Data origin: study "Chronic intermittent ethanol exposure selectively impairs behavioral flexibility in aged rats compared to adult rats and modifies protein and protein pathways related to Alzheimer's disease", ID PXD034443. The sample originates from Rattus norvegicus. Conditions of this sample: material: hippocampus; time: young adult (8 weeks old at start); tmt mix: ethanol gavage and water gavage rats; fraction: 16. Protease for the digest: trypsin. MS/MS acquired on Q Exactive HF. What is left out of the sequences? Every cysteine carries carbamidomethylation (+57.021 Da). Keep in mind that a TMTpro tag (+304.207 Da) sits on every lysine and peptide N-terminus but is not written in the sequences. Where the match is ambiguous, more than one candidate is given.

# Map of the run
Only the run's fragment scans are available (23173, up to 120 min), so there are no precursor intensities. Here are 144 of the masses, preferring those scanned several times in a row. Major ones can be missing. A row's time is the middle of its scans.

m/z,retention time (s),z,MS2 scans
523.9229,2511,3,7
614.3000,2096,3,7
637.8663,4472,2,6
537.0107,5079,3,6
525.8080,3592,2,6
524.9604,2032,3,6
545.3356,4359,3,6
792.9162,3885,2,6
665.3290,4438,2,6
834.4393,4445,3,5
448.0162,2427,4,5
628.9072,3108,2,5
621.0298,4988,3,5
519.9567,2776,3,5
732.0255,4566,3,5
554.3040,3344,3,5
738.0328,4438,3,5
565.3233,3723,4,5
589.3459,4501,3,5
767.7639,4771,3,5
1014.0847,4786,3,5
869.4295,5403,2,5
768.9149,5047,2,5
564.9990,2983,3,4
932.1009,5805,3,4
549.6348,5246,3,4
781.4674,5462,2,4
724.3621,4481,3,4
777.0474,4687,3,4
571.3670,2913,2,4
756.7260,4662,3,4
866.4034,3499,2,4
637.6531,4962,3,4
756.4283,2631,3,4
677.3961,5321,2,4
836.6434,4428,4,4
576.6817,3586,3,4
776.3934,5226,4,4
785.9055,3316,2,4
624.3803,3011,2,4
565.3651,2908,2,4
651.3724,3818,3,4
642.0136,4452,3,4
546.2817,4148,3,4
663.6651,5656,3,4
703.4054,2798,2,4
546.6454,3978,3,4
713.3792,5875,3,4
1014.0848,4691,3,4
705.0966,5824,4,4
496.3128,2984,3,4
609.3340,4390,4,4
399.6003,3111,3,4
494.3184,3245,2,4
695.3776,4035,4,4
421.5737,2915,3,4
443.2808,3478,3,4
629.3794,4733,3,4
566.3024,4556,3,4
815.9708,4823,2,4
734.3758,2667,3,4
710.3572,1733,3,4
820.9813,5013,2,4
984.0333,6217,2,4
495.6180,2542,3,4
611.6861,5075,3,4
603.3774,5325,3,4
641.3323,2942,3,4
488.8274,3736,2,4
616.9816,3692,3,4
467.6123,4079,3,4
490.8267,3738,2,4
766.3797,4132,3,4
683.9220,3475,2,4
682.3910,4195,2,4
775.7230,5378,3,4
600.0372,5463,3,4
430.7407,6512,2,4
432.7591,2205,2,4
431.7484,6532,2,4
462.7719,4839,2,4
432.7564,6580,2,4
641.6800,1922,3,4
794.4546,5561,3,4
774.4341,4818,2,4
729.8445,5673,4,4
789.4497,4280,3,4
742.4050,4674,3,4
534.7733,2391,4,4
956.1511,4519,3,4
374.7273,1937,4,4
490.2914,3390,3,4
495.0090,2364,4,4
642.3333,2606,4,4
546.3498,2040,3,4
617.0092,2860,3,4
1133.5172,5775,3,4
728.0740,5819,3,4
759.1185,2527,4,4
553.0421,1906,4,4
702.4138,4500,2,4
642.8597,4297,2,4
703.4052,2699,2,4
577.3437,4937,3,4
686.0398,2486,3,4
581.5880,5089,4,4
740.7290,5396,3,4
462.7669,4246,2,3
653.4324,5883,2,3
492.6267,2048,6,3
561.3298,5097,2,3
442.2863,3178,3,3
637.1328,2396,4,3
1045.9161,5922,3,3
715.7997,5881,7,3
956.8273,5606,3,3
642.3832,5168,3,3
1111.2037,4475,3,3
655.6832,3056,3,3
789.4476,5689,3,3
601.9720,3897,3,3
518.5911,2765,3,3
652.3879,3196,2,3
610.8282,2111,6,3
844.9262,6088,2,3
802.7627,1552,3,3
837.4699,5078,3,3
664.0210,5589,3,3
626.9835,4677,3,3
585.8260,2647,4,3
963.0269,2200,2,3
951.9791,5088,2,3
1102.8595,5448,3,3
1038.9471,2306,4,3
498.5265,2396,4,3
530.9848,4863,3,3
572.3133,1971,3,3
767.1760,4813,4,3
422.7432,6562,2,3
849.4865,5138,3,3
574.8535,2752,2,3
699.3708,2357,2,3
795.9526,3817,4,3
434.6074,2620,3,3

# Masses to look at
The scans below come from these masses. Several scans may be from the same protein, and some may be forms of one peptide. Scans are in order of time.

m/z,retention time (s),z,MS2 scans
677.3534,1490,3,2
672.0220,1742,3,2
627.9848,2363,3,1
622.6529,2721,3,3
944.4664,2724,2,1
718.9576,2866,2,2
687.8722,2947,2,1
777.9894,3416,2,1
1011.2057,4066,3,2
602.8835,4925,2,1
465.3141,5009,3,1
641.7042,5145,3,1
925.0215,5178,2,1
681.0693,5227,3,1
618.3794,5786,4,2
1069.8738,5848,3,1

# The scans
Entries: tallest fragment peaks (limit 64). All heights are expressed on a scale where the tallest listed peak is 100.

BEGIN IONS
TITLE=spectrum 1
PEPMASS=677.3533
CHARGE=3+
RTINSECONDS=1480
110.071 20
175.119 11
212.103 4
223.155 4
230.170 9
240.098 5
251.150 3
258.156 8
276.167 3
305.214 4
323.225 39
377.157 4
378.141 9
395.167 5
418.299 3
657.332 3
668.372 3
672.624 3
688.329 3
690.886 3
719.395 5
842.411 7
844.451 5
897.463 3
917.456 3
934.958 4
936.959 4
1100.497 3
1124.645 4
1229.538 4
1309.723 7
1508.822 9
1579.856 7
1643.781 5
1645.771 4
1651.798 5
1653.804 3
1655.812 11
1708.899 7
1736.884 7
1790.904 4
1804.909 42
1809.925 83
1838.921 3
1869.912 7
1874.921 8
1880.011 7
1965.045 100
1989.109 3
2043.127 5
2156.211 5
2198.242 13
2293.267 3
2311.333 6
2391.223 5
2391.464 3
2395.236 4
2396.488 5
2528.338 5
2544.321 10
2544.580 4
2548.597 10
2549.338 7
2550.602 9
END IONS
Assignments:
175.119 → y(1)
258.156 → y(2)-CH4SO
305.214 → intact tag
657.332 → y(7)-CH4SO
690.886 → b(7)++
719.395 → b(8)++
842.411 → y(9)-CH4SO
1100.497 → y(11)-CH4SO
1124.645 → b(4)
1229.538 → y(12)-CH4SO
1309.723 → b(6)
1508.822 → b(9)
1579.856 → b(10)
1708.899 → b(11)
1838.921 → b(12)-NH3
Candidate sequences:
  KEEEGQAGAAEM[Oxidation]R (probable)
From: CDK5 regulatory subunit-associated protein 3 (Cdk5rap3, Q9JLH7)

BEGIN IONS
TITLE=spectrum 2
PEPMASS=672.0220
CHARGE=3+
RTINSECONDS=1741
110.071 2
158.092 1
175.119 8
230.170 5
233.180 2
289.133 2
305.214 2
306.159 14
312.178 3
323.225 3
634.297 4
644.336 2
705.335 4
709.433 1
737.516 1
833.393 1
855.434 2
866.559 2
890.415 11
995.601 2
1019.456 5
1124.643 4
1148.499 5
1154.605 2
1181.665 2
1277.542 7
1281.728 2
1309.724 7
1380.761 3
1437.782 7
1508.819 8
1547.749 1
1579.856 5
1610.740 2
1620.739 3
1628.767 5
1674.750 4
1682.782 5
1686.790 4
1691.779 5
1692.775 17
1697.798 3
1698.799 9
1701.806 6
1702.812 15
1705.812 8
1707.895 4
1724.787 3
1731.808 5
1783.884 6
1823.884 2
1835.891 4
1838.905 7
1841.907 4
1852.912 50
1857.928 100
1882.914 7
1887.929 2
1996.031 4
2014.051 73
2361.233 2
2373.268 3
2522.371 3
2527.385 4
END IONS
Relative to scan 1, the neutral mass is about 15.99 Da lighter. Shared peaks include that scan's b(4), b(6), b(9), b(10) and y(1).
Assignments:
158.092 → y(1)-NH3
175.119 → y(1)
289.133 → y(2)-NH3
305.214 → intact tag
306.159 → y(2)
634.297 → y(6)
705.335 → y(7)
737.516 → b(1)
833.393 → y(8)
866.559 → b(2)
890.415 → y(9)
995.601 → b(3)
1019.456 → y(10)
1124.643 → b(4)
1148.499 → y(11)
1181.665 → b(5)
1277.542 → y(12)
1281.728 → a(6)
1309.724 → b(6)
1380.761 → b(7)
1437.782 → b(8)
1508.819 → b(9)
1579.856 → b(10)
2014.051 → precursor
Candidate sequences:
  KEEEGQAGAAEMR (secure)
From: CDK5 regulatory subunit-associated protein 3 (Cdk5rap3, Q9JLH7)

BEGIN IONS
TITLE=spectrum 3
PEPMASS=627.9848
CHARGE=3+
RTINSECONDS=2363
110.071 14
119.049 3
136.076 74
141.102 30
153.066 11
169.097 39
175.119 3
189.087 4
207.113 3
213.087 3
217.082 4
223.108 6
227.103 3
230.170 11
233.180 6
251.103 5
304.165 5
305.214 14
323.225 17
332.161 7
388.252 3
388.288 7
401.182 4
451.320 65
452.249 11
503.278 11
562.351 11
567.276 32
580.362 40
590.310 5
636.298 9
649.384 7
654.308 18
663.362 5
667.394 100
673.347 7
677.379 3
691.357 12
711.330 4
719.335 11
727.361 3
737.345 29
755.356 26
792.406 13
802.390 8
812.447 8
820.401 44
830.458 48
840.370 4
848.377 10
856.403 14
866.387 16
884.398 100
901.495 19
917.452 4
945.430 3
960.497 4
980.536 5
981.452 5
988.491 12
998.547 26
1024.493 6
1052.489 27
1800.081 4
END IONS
Assignments:
136.076 → imm. Y
141.102 → PA-CO internal
169.097 → PA internal
189.087 → ST internal
217.082 → SE internal
223.108 → YS-CO internal
227.103 → EP internal
251.103 → YS internal
305.214 → intact tag
332.161 → PAY internal
451.320 → y(1)
452.249 → b(1)
503.278 → b(2)-CH4SO
562.351 → y(2)-H2O
567.276 → b(2)
580.362 → y(2)
590.310 → b(3)-CH4SO
636.298 → b(3)-H2O
649.384 → y(3)-H2O
654.308 → b(3)
667.394 → y(3)
691.357 → b(4)-CH4SO
727.361 → a(4)
737.345 → b(4)-H2O
755.356 → b(4)
812.447 → y(4)-H2O
820.401 → b(5)-CH4SO
830.458 → y(4)
856.403 → a(5)
866.387 → b(5)-H2O
884.398 → b(5)
901.495 → y(5)
917.452 → b(6)-CH4SO
980.536 → y(6)-H2O
981.452 → b(6)
988.491 → b(7)-CH4SO
998.547 → y(6)
1024.493 → a(7)
1052.489 → b(7)
Candidate sequences:
  M[Oxidation]DSTEPAYSEK (secure)
From: Elongation factor 1-alpha 2 (Eef1a2, P62632)

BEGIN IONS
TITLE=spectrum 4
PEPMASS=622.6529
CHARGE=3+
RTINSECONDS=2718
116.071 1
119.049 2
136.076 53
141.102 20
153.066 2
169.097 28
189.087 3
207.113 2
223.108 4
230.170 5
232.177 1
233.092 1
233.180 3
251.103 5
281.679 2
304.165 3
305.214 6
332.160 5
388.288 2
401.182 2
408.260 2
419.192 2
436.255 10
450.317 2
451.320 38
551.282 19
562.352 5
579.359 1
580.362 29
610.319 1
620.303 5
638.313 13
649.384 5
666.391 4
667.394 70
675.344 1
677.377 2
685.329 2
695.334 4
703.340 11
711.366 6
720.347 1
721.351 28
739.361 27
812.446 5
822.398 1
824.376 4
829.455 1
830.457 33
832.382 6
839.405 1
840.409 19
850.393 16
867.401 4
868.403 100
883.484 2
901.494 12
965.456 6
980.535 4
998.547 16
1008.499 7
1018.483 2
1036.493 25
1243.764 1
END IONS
Relative to scan 3, the neutral mass is about 16.00 Da lighter. Shared peaks include that scan's y(1), y(2), y(3), y(4), y(5) and y(6). Moved by the same mass: that scan's b(1) to 436.255, b(2) to 551.282, b(3) to 638.313, b(4) to 739.361, b(5) to 868.403.
Assignments:
136.076 → imm. Y
141.102 → PA-CO internal
169.097 → PA internal
189.087 → ST internal
223.108 → YS-CO internal
233.092 → YS-H2O internal
251.103 → YS internal
281.679 → y(2)-H2O++
305.214 → intact tag
332.160 → PAY internal
408.260 → a(1)
419.192 → PAYS internal
436.255 → b(1)
451.320 → y(1)
551.282 → b(2)
562.352 → y(2)-H2O
580.362 → y(2)
610.319 → a(3)
620.303 → b(3)-H2O
638.313 → b(3)
649.384 → y(3)-H2O
667.394 → y(3)
711.366 → a(4)
721.351 → b(4)-H2O
739.361 → b(4)
812.446 → y(4)-H2O
830.457 → y(4)
840.409 → a(5)
850.393 → b(5)-H2O
868.403 → b(5)
883.484 → y(5)-H2O
901.494 → y(5)
965.456 → b(6)
980.535 → y(6)-H2O
998.547 → y(6)
1008.499 → a(7)
1018.483 → b(7)-H2O
1036.493 → b(7)
Candidate sequences:
  MDSTEPAYSEK (secure)
From: Elongation factor 1-alpha 2 (Eef1a2, P62632)

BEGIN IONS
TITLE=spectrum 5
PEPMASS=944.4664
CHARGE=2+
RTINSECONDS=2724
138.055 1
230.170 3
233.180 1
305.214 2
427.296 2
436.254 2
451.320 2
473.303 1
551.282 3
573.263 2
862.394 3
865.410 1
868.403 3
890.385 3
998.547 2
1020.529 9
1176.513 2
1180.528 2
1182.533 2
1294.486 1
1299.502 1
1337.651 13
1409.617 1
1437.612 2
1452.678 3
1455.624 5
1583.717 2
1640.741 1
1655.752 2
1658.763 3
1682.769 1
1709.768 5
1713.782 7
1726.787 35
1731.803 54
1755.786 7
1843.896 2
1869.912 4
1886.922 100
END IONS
Assignments:
305.214 → intact tag
436.254 → b(1)
451.320 → y(1)
551.282 → b(2)
868.403 → b(5)
1020.529 → y(6)
1337.651 → y(9)
1409.617 → a(10)
1437.612 → b(10)
1452.678 → y(10)
Candidate sequences:
  MDSTEPAYSEK + a sodium ion in place of a proton (+21.982 Da) (site open) (uncertain)
From: Elongation factor 1-alpha 2 (Eef1a2, P62632), if the peptide is right

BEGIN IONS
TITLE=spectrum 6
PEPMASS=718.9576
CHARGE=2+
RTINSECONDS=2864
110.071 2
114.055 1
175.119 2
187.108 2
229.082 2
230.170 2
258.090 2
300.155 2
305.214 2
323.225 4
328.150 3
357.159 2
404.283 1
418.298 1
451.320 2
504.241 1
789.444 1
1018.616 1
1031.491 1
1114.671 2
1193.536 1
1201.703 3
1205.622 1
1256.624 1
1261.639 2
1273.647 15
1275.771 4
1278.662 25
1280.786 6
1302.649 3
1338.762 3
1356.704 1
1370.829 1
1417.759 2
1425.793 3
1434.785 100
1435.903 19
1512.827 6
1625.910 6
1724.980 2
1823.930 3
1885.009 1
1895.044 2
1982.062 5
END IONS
Assignments:
305.214 → intact tag
418.298 → b(1)
451.320 → y(1)
Candidate sequences:
  LLQQQAK (probable)
From: Spectrin repeat containing nuclear envelope protein 1 (Syne1, A0ABK0LEP2)

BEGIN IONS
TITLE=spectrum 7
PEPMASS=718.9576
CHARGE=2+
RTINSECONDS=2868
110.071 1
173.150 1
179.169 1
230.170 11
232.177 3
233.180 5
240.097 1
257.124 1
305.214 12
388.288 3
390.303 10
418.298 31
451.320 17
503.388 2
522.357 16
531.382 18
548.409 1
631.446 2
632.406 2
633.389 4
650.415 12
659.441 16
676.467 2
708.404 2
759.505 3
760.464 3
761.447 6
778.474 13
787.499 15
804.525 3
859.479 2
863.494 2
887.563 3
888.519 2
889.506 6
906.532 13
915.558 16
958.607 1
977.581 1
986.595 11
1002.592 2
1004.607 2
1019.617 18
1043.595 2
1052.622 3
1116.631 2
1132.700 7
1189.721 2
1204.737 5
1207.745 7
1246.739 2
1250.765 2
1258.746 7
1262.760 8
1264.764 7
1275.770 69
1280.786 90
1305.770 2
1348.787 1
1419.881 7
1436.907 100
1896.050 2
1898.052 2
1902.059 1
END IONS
Assignments:
305.214 → intact tag
390.303 → a(1)
418.298 → b(1)
451.320 → y(1)
503.388 → a(2)
522.357 → y(2)
531.382 → b(2)
631.446 → a(3)
632.406 → y(3)-H2O
633.389 → y(3)-NH3
650.415 → y(3)
659.441 → b(3)
759.505 → a(4)
760.464 → y(4)-H2O
761.447 → y(4)-NH3
778.474 → y(4)
787.499 → b(4)
887.563 → a(5)
889.506 → y(5)-NH3
906.532 → y(5)
915.558 → b(5)
958.607 → a(6)
986.595 → b(6)
1002.592 → y(6)-NH3
1019.617 → y(6)
1436.907 → precursor
Candidate sequences:
  LLQQQAK (secure)
From: Spectrin repeat containing nuclear envelope protein 1 (Syne1, A0ABK0LEP2)

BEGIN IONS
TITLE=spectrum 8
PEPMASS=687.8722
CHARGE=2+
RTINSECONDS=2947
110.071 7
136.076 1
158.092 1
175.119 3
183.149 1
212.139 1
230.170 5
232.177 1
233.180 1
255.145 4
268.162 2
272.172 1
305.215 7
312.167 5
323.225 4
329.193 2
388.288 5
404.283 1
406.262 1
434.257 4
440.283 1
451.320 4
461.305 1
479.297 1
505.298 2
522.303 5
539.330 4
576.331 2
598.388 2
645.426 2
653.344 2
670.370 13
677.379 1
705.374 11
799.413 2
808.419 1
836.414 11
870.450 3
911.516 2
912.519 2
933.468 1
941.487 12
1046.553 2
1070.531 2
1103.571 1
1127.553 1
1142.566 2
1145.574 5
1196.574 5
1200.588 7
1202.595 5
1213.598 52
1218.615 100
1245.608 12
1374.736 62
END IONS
Assignments:
158.092 → y(1)-NH3
175.119 → y(1)
255.145 → y(2)-NH3
272.172 → y(2)
305.215 → intact tag
312.167 → y(3)-NH3
329.193 → y(3)
406.262 → a(1)
434.257 → b(1)
505.298 → b(2)
522.303 → y(5)-NH3
539.330 → y(5)
576.331 → b(3)
653.344 → y(6)-NH3
670.370 → y(6)
677.379 → a(4)
705.374 → b(4)
799.413 → y(7)
808.419 → a(5)
836.414 → b(5)
870.450 → y(8)
933.468 → b(6)
941.487 → y(9)
1046.553 → b(7)
1103.571 → b(8)
1374.736 → precursor
Candidate sequences:
  EAAEMPLGPR (secure)
From: Spectrin repeat containing nuclear envelope protein 1 (Syne1, A0ABK0LEP2)

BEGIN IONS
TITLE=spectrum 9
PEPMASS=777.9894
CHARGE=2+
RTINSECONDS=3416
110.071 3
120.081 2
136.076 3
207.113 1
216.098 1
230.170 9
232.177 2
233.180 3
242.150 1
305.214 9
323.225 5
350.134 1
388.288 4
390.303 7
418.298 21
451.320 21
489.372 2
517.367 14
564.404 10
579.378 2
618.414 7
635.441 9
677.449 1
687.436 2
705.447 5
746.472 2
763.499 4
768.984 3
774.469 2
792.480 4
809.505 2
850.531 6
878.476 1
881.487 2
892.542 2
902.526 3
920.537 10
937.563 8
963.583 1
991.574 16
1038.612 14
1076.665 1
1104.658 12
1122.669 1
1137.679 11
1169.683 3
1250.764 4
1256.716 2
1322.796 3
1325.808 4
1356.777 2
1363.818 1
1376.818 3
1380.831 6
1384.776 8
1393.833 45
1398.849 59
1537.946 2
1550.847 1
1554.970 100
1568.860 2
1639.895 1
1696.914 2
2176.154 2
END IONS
Assignments:
305.214 → intact tag
390.303 → a(1)
418.298 → b(1)
451.320 → y(1)
489.372 → a(2)
517.367 → b(2)
564.404 → y(2)
618.414 → b(3)
635.441 → y(3)
677.449 → a(4)
687.436 → b(4)-H2O
705.447 → b(4)
746.472 → y(4)-NH3
763.499 → y(4)
768.984 → precursor-H2O++
774.469 → b(5)-H2O
792.480 → b(5)
850.531 → y(5)
892.542 → a(6)
902.526 → b(6)-H2O
920.537 → b(6)
937.563 → y(6)
963.583 → a(7)
991.574 → b(7)
1038.612 → y(7)
1076.665 → a(8)
1104.658 → b(8)
1137.679 → y(8)
1554.970 → precursor
Candidate sequences:
  LVTSSQALK (secure)
From: Spectrin repeat containing nuclear envelope protein 1 (Syne1, A0ABK0LEP2)

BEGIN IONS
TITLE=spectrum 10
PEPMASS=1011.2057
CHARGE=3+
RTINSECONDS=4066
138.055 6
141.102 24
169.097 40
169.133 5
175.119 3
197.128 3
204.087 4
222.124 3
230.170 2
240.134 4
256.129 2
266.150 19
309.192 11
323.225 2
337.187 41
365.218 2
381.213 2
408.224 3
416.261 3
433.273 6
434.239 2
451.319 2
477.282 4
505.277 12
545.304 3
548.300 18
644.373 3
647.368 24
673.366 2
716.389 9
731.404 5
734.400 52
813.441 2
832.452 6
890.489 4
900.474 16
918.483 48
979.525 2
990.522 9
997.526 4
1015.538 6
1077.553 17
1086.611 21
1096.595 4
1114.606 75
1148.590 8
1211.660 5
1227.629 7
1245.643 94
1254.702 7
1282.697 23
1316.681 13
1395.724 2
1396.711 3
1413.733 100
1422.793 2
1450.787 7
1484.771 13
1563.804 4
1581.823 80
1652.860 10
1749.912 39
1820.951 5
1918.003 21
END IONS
Assignments:
141.102 → PA-CO internal
169.097 → PA internal
169.133 → PV-CO internal
175.119 → y(1)
197.128 → PV internal
240.134 → APA internal
256.129 → PAS internal
266.150 → PAP internal
337.187 → PAPA internal
365.218 → PVPA internal
381.213 → PSPV internal
416.261 → y(3)
433.273 → b(1)
434.239 → PAPAP internal
505.277 → PAPAPA internal
545.304 → y(4)
548.300 → b(2)
644.373 → y(5)
647.368 → b(3)
716.389 → b(4)-H2O
731.404 → y(6)
734.400 → b(4)
813.441 → b(5)-H2O
832.452 → y(7)
890.489 → a(6)
900.474 → b(6)-H2O
918.483 → b(6)
990.522 → y(9)
997.526 → b(7)-H2O
1015.538 → b(7)
1077.553 → y(10)
1086.611 → a(8)
1096.595 → b(8)-H2O
1114.606 → b(8)
1148.590 → y(11)
1211.660 → b(9)
1227.629 → y(12)-H2O
1245.643 → y(12)
1254.702 → a(10)
1282.697 → b(10)
1316.681 → y(13)
1395.724 → y(14)-H2O
1396.711 → y(14)-NH3
1413.733 → y(14)
1422.793 → a(12)
1450.787 → b(12)
1484.771 → y(15)
1563.804 → y(16)-H2O
1581.823 → y(16)
1652.860 → y(17)
1749.912 → y(18)
1820.951 → y(19)
1918.003 → y(20)
Candidate sequences:
  QDVSPSPVPAPAPAPAPASASTSVEQLR (secure)
From: DENN domain containing 1A (Dennd1a, A0ABK0LPF5)

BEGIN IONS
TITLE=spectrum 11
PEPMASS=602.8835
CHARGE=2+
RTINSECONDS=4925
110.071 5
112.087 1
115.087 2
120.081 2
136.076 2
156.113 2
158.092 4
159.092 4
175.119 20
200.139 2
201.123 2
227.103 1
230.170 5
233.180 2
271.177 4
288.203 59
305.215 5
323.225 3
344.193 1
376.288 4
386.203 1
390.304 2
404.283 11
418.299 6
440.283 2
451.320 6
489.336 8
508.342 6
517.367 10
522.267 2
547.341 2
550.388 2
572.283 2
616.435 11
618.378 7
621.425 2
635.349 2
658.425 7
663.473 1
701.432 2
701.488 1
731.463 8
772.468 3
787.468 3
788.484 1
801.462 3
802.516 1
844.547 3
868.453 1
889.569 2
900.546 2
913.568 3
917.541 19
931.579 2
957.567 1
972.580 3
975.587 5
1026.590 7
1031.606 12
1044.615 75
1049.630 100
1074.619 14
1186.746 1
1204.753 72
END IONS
Assignments:
112.087 → imm. R-NH3
158.092 → y(1)-NH3
175.119 → y(1)
305.215 → intact tag
344.193 → y(3)-NH3
390.304 → a(1)
418.299 → b(1)
547.341 → b(2)
618.378 → b(3)
658.425 → y(6)
731.463 → b(4)
787.468 → y(7)
844.547 → b(5)
913.568 → b(6)-H2O
931.579 → b(6)
1204.753 → precursor
Candidate sequences:
  LEALLSVR (probable)
  IEALLSVR (outside chance)
From: Spectrin repeat containing nuclear envelope protein 1 (Syne1, A0ABK0LEP2)
Looks chimeric with: VLVWDLR [z=2] - y(2) 288.203, b(2) 517.367, b(3) 616.435, y(6) 801.462, b(4) 802.516, b(5) 917.541

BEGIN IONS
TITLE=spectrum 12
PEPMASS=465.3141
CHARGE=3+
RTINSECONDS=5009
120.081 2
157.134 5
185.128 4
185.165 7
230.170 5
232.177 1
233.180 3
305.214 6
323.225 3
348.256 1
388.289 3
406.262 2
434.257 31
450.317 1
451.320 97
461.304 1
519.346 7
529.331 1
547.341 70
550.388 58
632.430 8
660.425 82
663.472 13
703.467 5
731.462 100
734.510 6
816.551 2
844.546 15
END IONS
Assignments:
157.134 → LA-CO internal
185.128 → LA internal
305.214 → intact tag
406.262 → a(1)
434.257 → b(1)
451.320 → y(1)
519.346 → a(2)
529.331 → b(2)-H2O
547.341 → b(2)
550.388 → y(2)
632.430 → a(3)
660.425 → b(3)
663.472 → y(3)
703.467 → a(4)
731.462 → b(4)
734.510 → y(4)
816.551 → a(5)
844.546 → b(5)
Candidate sequences:
  ELLALVK (secure)
From: CDK5 regulatory subunit-associated protein 3 (Cdk5rap3, Q9JLH7)

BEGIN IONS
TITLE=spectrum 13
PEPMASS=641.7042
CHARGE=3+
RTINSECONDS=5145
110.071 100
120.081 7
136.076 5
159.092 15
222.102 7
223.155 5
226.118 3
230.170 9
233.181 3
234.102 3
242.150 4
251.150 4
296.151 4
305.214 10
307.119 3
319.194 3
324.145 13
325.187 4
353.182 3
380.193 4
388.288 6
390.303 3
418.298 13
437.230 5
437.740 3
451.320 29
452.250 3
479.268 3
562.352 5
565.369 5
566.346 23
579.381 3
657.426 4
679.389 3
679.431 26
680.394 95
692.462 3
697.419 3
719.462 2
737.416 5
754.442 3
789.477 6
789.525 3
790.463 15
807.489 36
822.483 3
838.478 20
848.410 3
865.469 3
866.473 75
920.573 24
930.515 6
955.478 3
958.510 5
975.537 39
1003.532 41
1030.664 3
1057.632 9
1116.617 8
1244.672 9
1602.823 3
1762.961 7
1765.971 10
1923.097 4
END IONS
Assignments:
110.071 → imm. H
120.081 → imm. F
159.092 → imm. W
223.155 → HI-CO internal
242.150 → IQ internal
251.150 → HI internal
296.151 → WH-CO internal
305.214 → intact tag
324.145 → WH internal
390.303 → a(1)
418.298 → b(1)
437.230 → WHI internal
451.320 → y(1)
565.369 → b(2)
566.346 → y(2)
679.389 → b(8)++
679.431 → y(3)
680.394 → b(3)
789.477 → y(4)-H2O
790.463 → y(4)-NH3
807.489 → y(4)
838.478 → a(4)
866.473 → b(4)
920.573 → y(5)
975.537 → a(5)
1003.532 → b(5)
1057.632 → y(6)
1116.617 → b(6)
1244.672 → b(7)
1923.097 → precursor
Candidate sequences:
  LFDWHIQLDK (secure)
From: Spectrin repeat containing nuclear envelope protein 1 (Syne1, A0ABK0LEP2)

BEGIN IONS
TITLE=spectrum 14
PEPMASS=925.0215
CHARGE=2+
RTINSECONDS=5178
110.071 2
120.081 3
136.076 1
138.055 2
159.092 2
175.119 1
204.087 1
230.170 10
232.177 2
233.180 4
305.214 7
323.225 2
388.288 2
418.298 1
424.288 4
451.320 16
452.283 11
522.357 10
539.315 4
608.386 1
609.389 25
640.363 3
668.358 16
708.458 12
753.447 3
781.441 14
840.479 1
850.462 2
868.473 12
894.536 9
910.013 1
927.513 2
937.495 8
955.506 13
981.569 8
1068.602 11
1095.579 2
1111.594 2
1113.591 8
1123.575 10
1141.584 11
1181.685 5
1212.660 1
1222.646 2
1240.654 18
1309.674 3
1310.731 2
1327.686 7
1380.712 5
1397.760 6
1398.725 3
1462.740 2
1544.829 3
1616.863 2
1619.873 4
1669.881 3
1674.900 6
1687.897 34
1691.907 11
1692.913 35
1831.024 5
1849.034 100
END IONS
Assignments:
120.081 → imm. F
159.092 → imm. W
305.214 → intact tag
424.288 → a(1)
451.320 → y(1)
452.283 → b(1)
522.357 → y(2)
539.315 → b(2)
609.389 → y(3)
640.363 → a(3)
668.358 → b(3)
708.458 → y(4)
753.447 → a(4)
781.441 → b(4)
840.479 → a(5)
850.462 → b(5)-H2O
868.473 → b(5)
894.536 → y(5)
927.513 → a(6)
937.495 → b(6)-H2O
955.506 → b(6)
981.569 → y(6)
1068.602 → y(7)
1113.591 → a(7)
1123.575 → b(7)-H2O
1141.584 → b(7)
1181.685 → y(8)
1212.660 → a(8)
1222.646 → b(8)-H2O
1240.654 → b(8)
1309.674 → b(9)-H2O
1310.731 → y(9)
1327.686 → b(9)
1380.712 → b(10)-H2O
1397.760 → y(10)
1398.725 → b(10)
1849.034 → precursor
Candidate sequences:
  FSELSSWVSAK (secure)
From: Spectrin repeat containing nuclear envelope protein 1 (Syne1, A0ABK0LEP2)

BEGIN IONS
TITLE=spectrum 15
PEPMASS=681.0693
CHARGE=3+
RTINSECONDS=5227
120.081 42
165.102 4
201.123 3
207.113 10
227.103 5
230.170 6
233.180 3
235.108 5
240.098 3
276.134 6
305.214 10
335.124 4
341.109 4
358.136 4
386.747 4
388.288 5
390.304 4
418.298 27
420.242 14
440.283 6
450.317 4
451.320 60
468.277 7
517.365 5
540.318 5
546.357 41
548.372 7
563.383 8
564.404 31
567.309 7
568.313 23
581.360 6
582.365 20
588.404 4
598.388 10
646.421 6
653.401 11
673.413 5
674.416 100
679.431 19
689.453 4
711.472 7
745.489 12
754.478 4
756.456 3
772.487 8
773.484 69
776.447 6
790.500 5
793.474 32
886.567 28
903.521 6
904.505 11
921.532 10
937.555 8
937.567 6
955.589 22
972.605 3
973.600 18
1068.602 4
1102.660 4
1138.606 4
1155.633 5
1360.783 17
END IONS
Assignments:
120.081 → imm. F
201.123 → LS internal
207.113 → SF-CO internal
235.108 → SF internal
276.134 → FQ internal
305.214 → intact tag
358.136 → QND internal
390.304 → a(1)
418.298 → b(1)
451.320 → y(1)
546.357 → b(2)
564.404 → y(2)
646.421 → a(3)
674.416 → b(3)
679.431 → y(3)
745.489 → a(4)
756.456 → b(4)-NH3
773.484 → b(4)
776.447 → y(4)-NH3
793.474 → y(4)
886.567 → b(5)
903.521 → y(5)-H2O
904.505 → y(5)-NH3
921.532 → y(5)
955.589 → b(6)-H2O
973.600 → b(6)
1068.602 → y(6)
1102.660 → b(7)-H2O
1138.606 → y(7)-NH3
1155.633 → y(7)
Candidate sequences:
  LQQVLSFQNDLK (secure)
From: Spectrin repeat containing nuclear envelope protein 1 (Syne1, A0ABK0LEP2)
Looks chimeric with: IVATTLSNPELFK [z=3] - b(2) 517.365, b(3) 588.404, y(2) 598.388, b(4) 689.453, y(3) 711.472, b(5) 790.500, y(5) 937.567

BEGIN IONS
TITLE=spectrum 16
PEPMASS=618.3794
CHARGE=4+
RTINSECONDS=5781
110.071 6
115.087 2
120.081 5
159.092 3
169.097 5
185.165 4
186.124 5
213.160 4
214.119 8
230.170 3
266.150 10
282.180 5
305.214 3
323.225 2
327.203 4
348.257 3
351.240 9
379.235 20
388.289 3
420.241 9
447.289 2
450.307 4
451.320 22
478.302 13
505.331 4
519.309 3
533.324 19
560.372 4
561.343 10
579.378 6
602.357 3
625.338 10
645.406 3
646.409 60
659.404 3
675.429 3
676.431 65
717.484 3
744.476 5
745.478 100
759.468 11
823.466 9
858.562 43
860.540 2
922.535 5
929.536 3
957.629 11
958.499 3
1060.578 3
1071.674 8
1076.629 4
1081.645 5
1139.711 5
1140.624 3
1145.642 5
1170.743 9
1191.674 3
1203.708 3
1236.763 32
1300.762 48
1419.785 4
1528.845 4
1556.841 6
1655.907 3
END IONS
Assignments:
169.097 → PA internal
185.165 → IV-CO internal
186.124 → VN-CO internal
213.160 → IV internal
214.119 → VN internal
266.150 → PPA internal
282.180 → PAI internal
305.214 → intact tag
327.203 → IVN internal
379.235 → PPAI internal
420.241 → b(1)
451.320 → y(1)
478.302 → PPAIV internal
505.331 → a(2)
533.324 → b(2)
579.378 → y(2)
602.357 → y(8)++
625.338 → PPAIVM[Oxidation] internal
646.409 → b(3)
659.404 → y(3)-NH3
676.431 → y(3)
717.484 → a(4)
745.478 → b(4)
759.468 → y(4)-CH4SO
823.466 → y(4)
858.562 → b(5)
922.535 → y(5)
957.629 → b(6)
1071.674 → b(7)
1139.711 → y(8)-CH4SO
1170.743 → b(8)
1203.708 → y(8)
1236.763 → y(9)-CH4SO
1300.762 → y(9)
Candidate sequences:
  DIIVIVNVPPAIVM[Oxidation]PQK (secure)
From: Neural cell adhesion molecule 2 (Ncam2, Q6RKB3)

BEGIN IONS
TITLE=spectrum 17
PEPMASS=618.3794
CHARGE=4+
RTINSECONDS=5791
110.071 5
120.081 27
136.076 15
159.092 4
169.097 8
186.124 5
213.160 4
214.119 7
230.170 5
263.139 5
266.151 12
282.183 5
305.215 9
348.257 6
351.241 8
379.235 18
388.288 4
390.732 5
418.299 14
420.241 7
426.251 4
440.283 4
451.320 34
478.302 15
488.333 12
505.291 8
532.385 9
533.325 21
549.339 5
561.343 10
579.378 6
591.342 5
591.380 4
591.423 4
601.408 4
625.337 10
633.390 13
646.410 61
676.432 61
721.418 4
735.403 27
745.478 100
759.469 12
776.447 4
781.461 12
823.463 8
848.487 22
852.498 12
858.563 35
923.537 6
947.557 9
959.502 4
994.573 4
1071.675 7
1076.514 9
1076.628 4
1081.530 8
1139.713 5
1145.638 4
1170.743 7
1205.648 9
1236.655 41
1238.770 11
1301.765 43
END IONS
The same precursor as scan 16 and at about the same time. The peaks in common include that scan's b(4), b(5), b(7), b(8), y(1), y(2), y(3) and y(4).
Assignments:
266.151 → PPA internal
282.183 → PAI internal
305.215 → intact tag
379.235 → PPAI internal
420.241 → b(1)
451.320 → y(1)
478.302 → PPAIV internal
533.325 → b(2)
579.378 → y(2)
625.337 → PPAIVM[Oxidation] internal
646.410 → b(3)
676.432 → y(3)
745.478 → b(4)
759.469 → y(4)-CH4SO
823.463 → y(4)
858.563 → b(5)
1071.675 → b(7)
1139.713 → y(8)-CH4SO
1170.743 → b(8)
Candidate sequences:
  DIIVIVNVPPAIVM[Oxidation]PQK (secure)
From: Neural cell adhesion molecule 2 (Ncam2, Q6RKB3)

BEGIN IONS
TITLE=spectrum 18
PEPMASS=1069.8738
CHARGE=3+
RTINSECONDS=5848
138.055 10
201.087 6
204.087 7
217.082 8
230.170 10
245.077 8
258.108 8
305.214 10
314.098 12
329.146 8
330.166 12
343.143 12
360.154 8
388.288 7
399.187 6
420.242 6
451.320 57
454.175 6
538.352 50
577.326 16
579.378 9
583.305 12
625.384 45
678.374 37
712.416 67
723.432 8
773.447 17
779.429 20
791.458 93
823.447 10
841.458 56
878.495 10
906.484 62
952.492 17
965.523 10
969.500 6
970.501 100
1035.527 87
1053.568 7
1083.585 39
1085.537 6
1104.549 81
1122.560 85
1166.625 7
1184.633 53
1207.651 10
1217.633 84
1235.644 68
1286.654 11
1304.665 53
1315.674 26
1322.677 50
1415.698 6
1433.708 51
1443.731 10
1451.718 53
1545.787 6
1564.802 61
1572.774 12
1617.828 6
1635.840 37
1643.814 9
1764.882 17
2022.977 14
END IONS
Assignments:
201.087 → AE internal
217.082 → ES internal
245.077 → DE internal
258.108 → EQ internal
305.214 → intact tag
329.146 → AEQ internal
330.166 → TID internal
451.320 → y(1)
538.352 → y(2)
577.326 → b(3)
625.384 → y(3)
678.374 → b(4)
712.416 → y(4)
773.447 → b(5)-H2O
791.458 → b(5)
823.447 → y(5)-H2O
841.458 → y(5)
878.495 → a(6)
906.484 → b(6)
952.492 → y(6)-H2O
970.501 → y(6)
1035.527 → b(7)
1083.585 → y(7)
1104.549 → b(8)-H2O
1122.560 → b(8)
1166.625 → y(8)-H2O
1184.633 → y(8)
1207.651 → a(9)
1217.633 → b(9)-H2O
1235.644 → b(9)
1304.665 → b(10)-H2O
1315.674 → y(9)
1322.677 → b(10)
1433.708 → b(11)-H2O
1443.731 → y(10)
1451.718 → b(11)
1564.802 → b(12)
1572.774 → y(11)
1617.828 → b(13)-H2O
1635.840 → b(13)
1643.814 → y(12)
1764.882 → b(14)
Candidate sequences:
  GSQTIDESLSELAEQMTIEESSSK (secure)
From: Cyclin-dependent kinase 17 (Cdk17, O35831)

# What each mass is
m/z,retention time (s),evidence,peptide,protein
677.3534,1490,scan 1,KEEEGQAGAAEM[Oxidation]R,Cdk5rap3
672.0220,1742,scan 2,KEEEGQAGAAEMR,Cdk5rap3
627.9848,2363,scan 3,M[Oxidation]DSTEPAYSEK,Eef1a2
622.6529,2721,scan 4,MDSTEPAYSEK,Eef1a2
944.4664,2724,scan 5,MDSTEPAYSEK with a sodium ion in place of a proton (+21.982 Da) (unlocalised) (only a guess),"Eef1a2, if the peptide is right"
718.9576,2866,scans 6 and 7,LLQQQAK,Syne1
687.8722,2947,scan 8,EAAEMPLGPR,Syne1
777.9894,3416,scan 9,LVTSSQALK,Syne1
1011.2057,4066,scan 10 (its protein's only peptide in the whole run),QDVSPSPVPAPAPAPAPASASTSVEQLR,Dennd1a (rests on one peptide)
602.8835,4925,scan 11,LEALLSVR,Syne1
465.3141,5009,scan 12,ELLALVK,Cdk5rap3
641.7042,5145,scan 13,LFDWHIQLDK,Syne1
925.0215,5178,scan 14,FSELSSWVSAK,Syne1
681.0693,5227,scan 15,LQQVLSFQNDLK,Syne1
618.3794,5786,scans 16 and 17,DIIVIVNVPPAIVM[Oxidation]PQK,Ncam2
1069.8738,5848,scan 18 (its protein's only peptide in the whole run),GSQTIDESLSELAEQMTIEESSSK,Cdk17 (rests on one peptide)

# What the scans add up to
- Scans 1, 2 and 12: 2 peptides of CDK5 regulatory subunit-associated protein 3 (Cdk5rap3, Q9JLH7). These scans cover residues 146-158 and 178-184 of its 504 residues.
- Scans 6, 7, 8, 9, 11, 13, 14 and 15: 7 peptides of Spectrin repeat containing nuclear envelope protein 1 (Syne1, A0ABK0LEP2). These scans cover residues 386-395, 872-880, 1123-1133, 1390-1399, 1403-1409, 3311-3318 and 6486-6497 of its 8820 residues.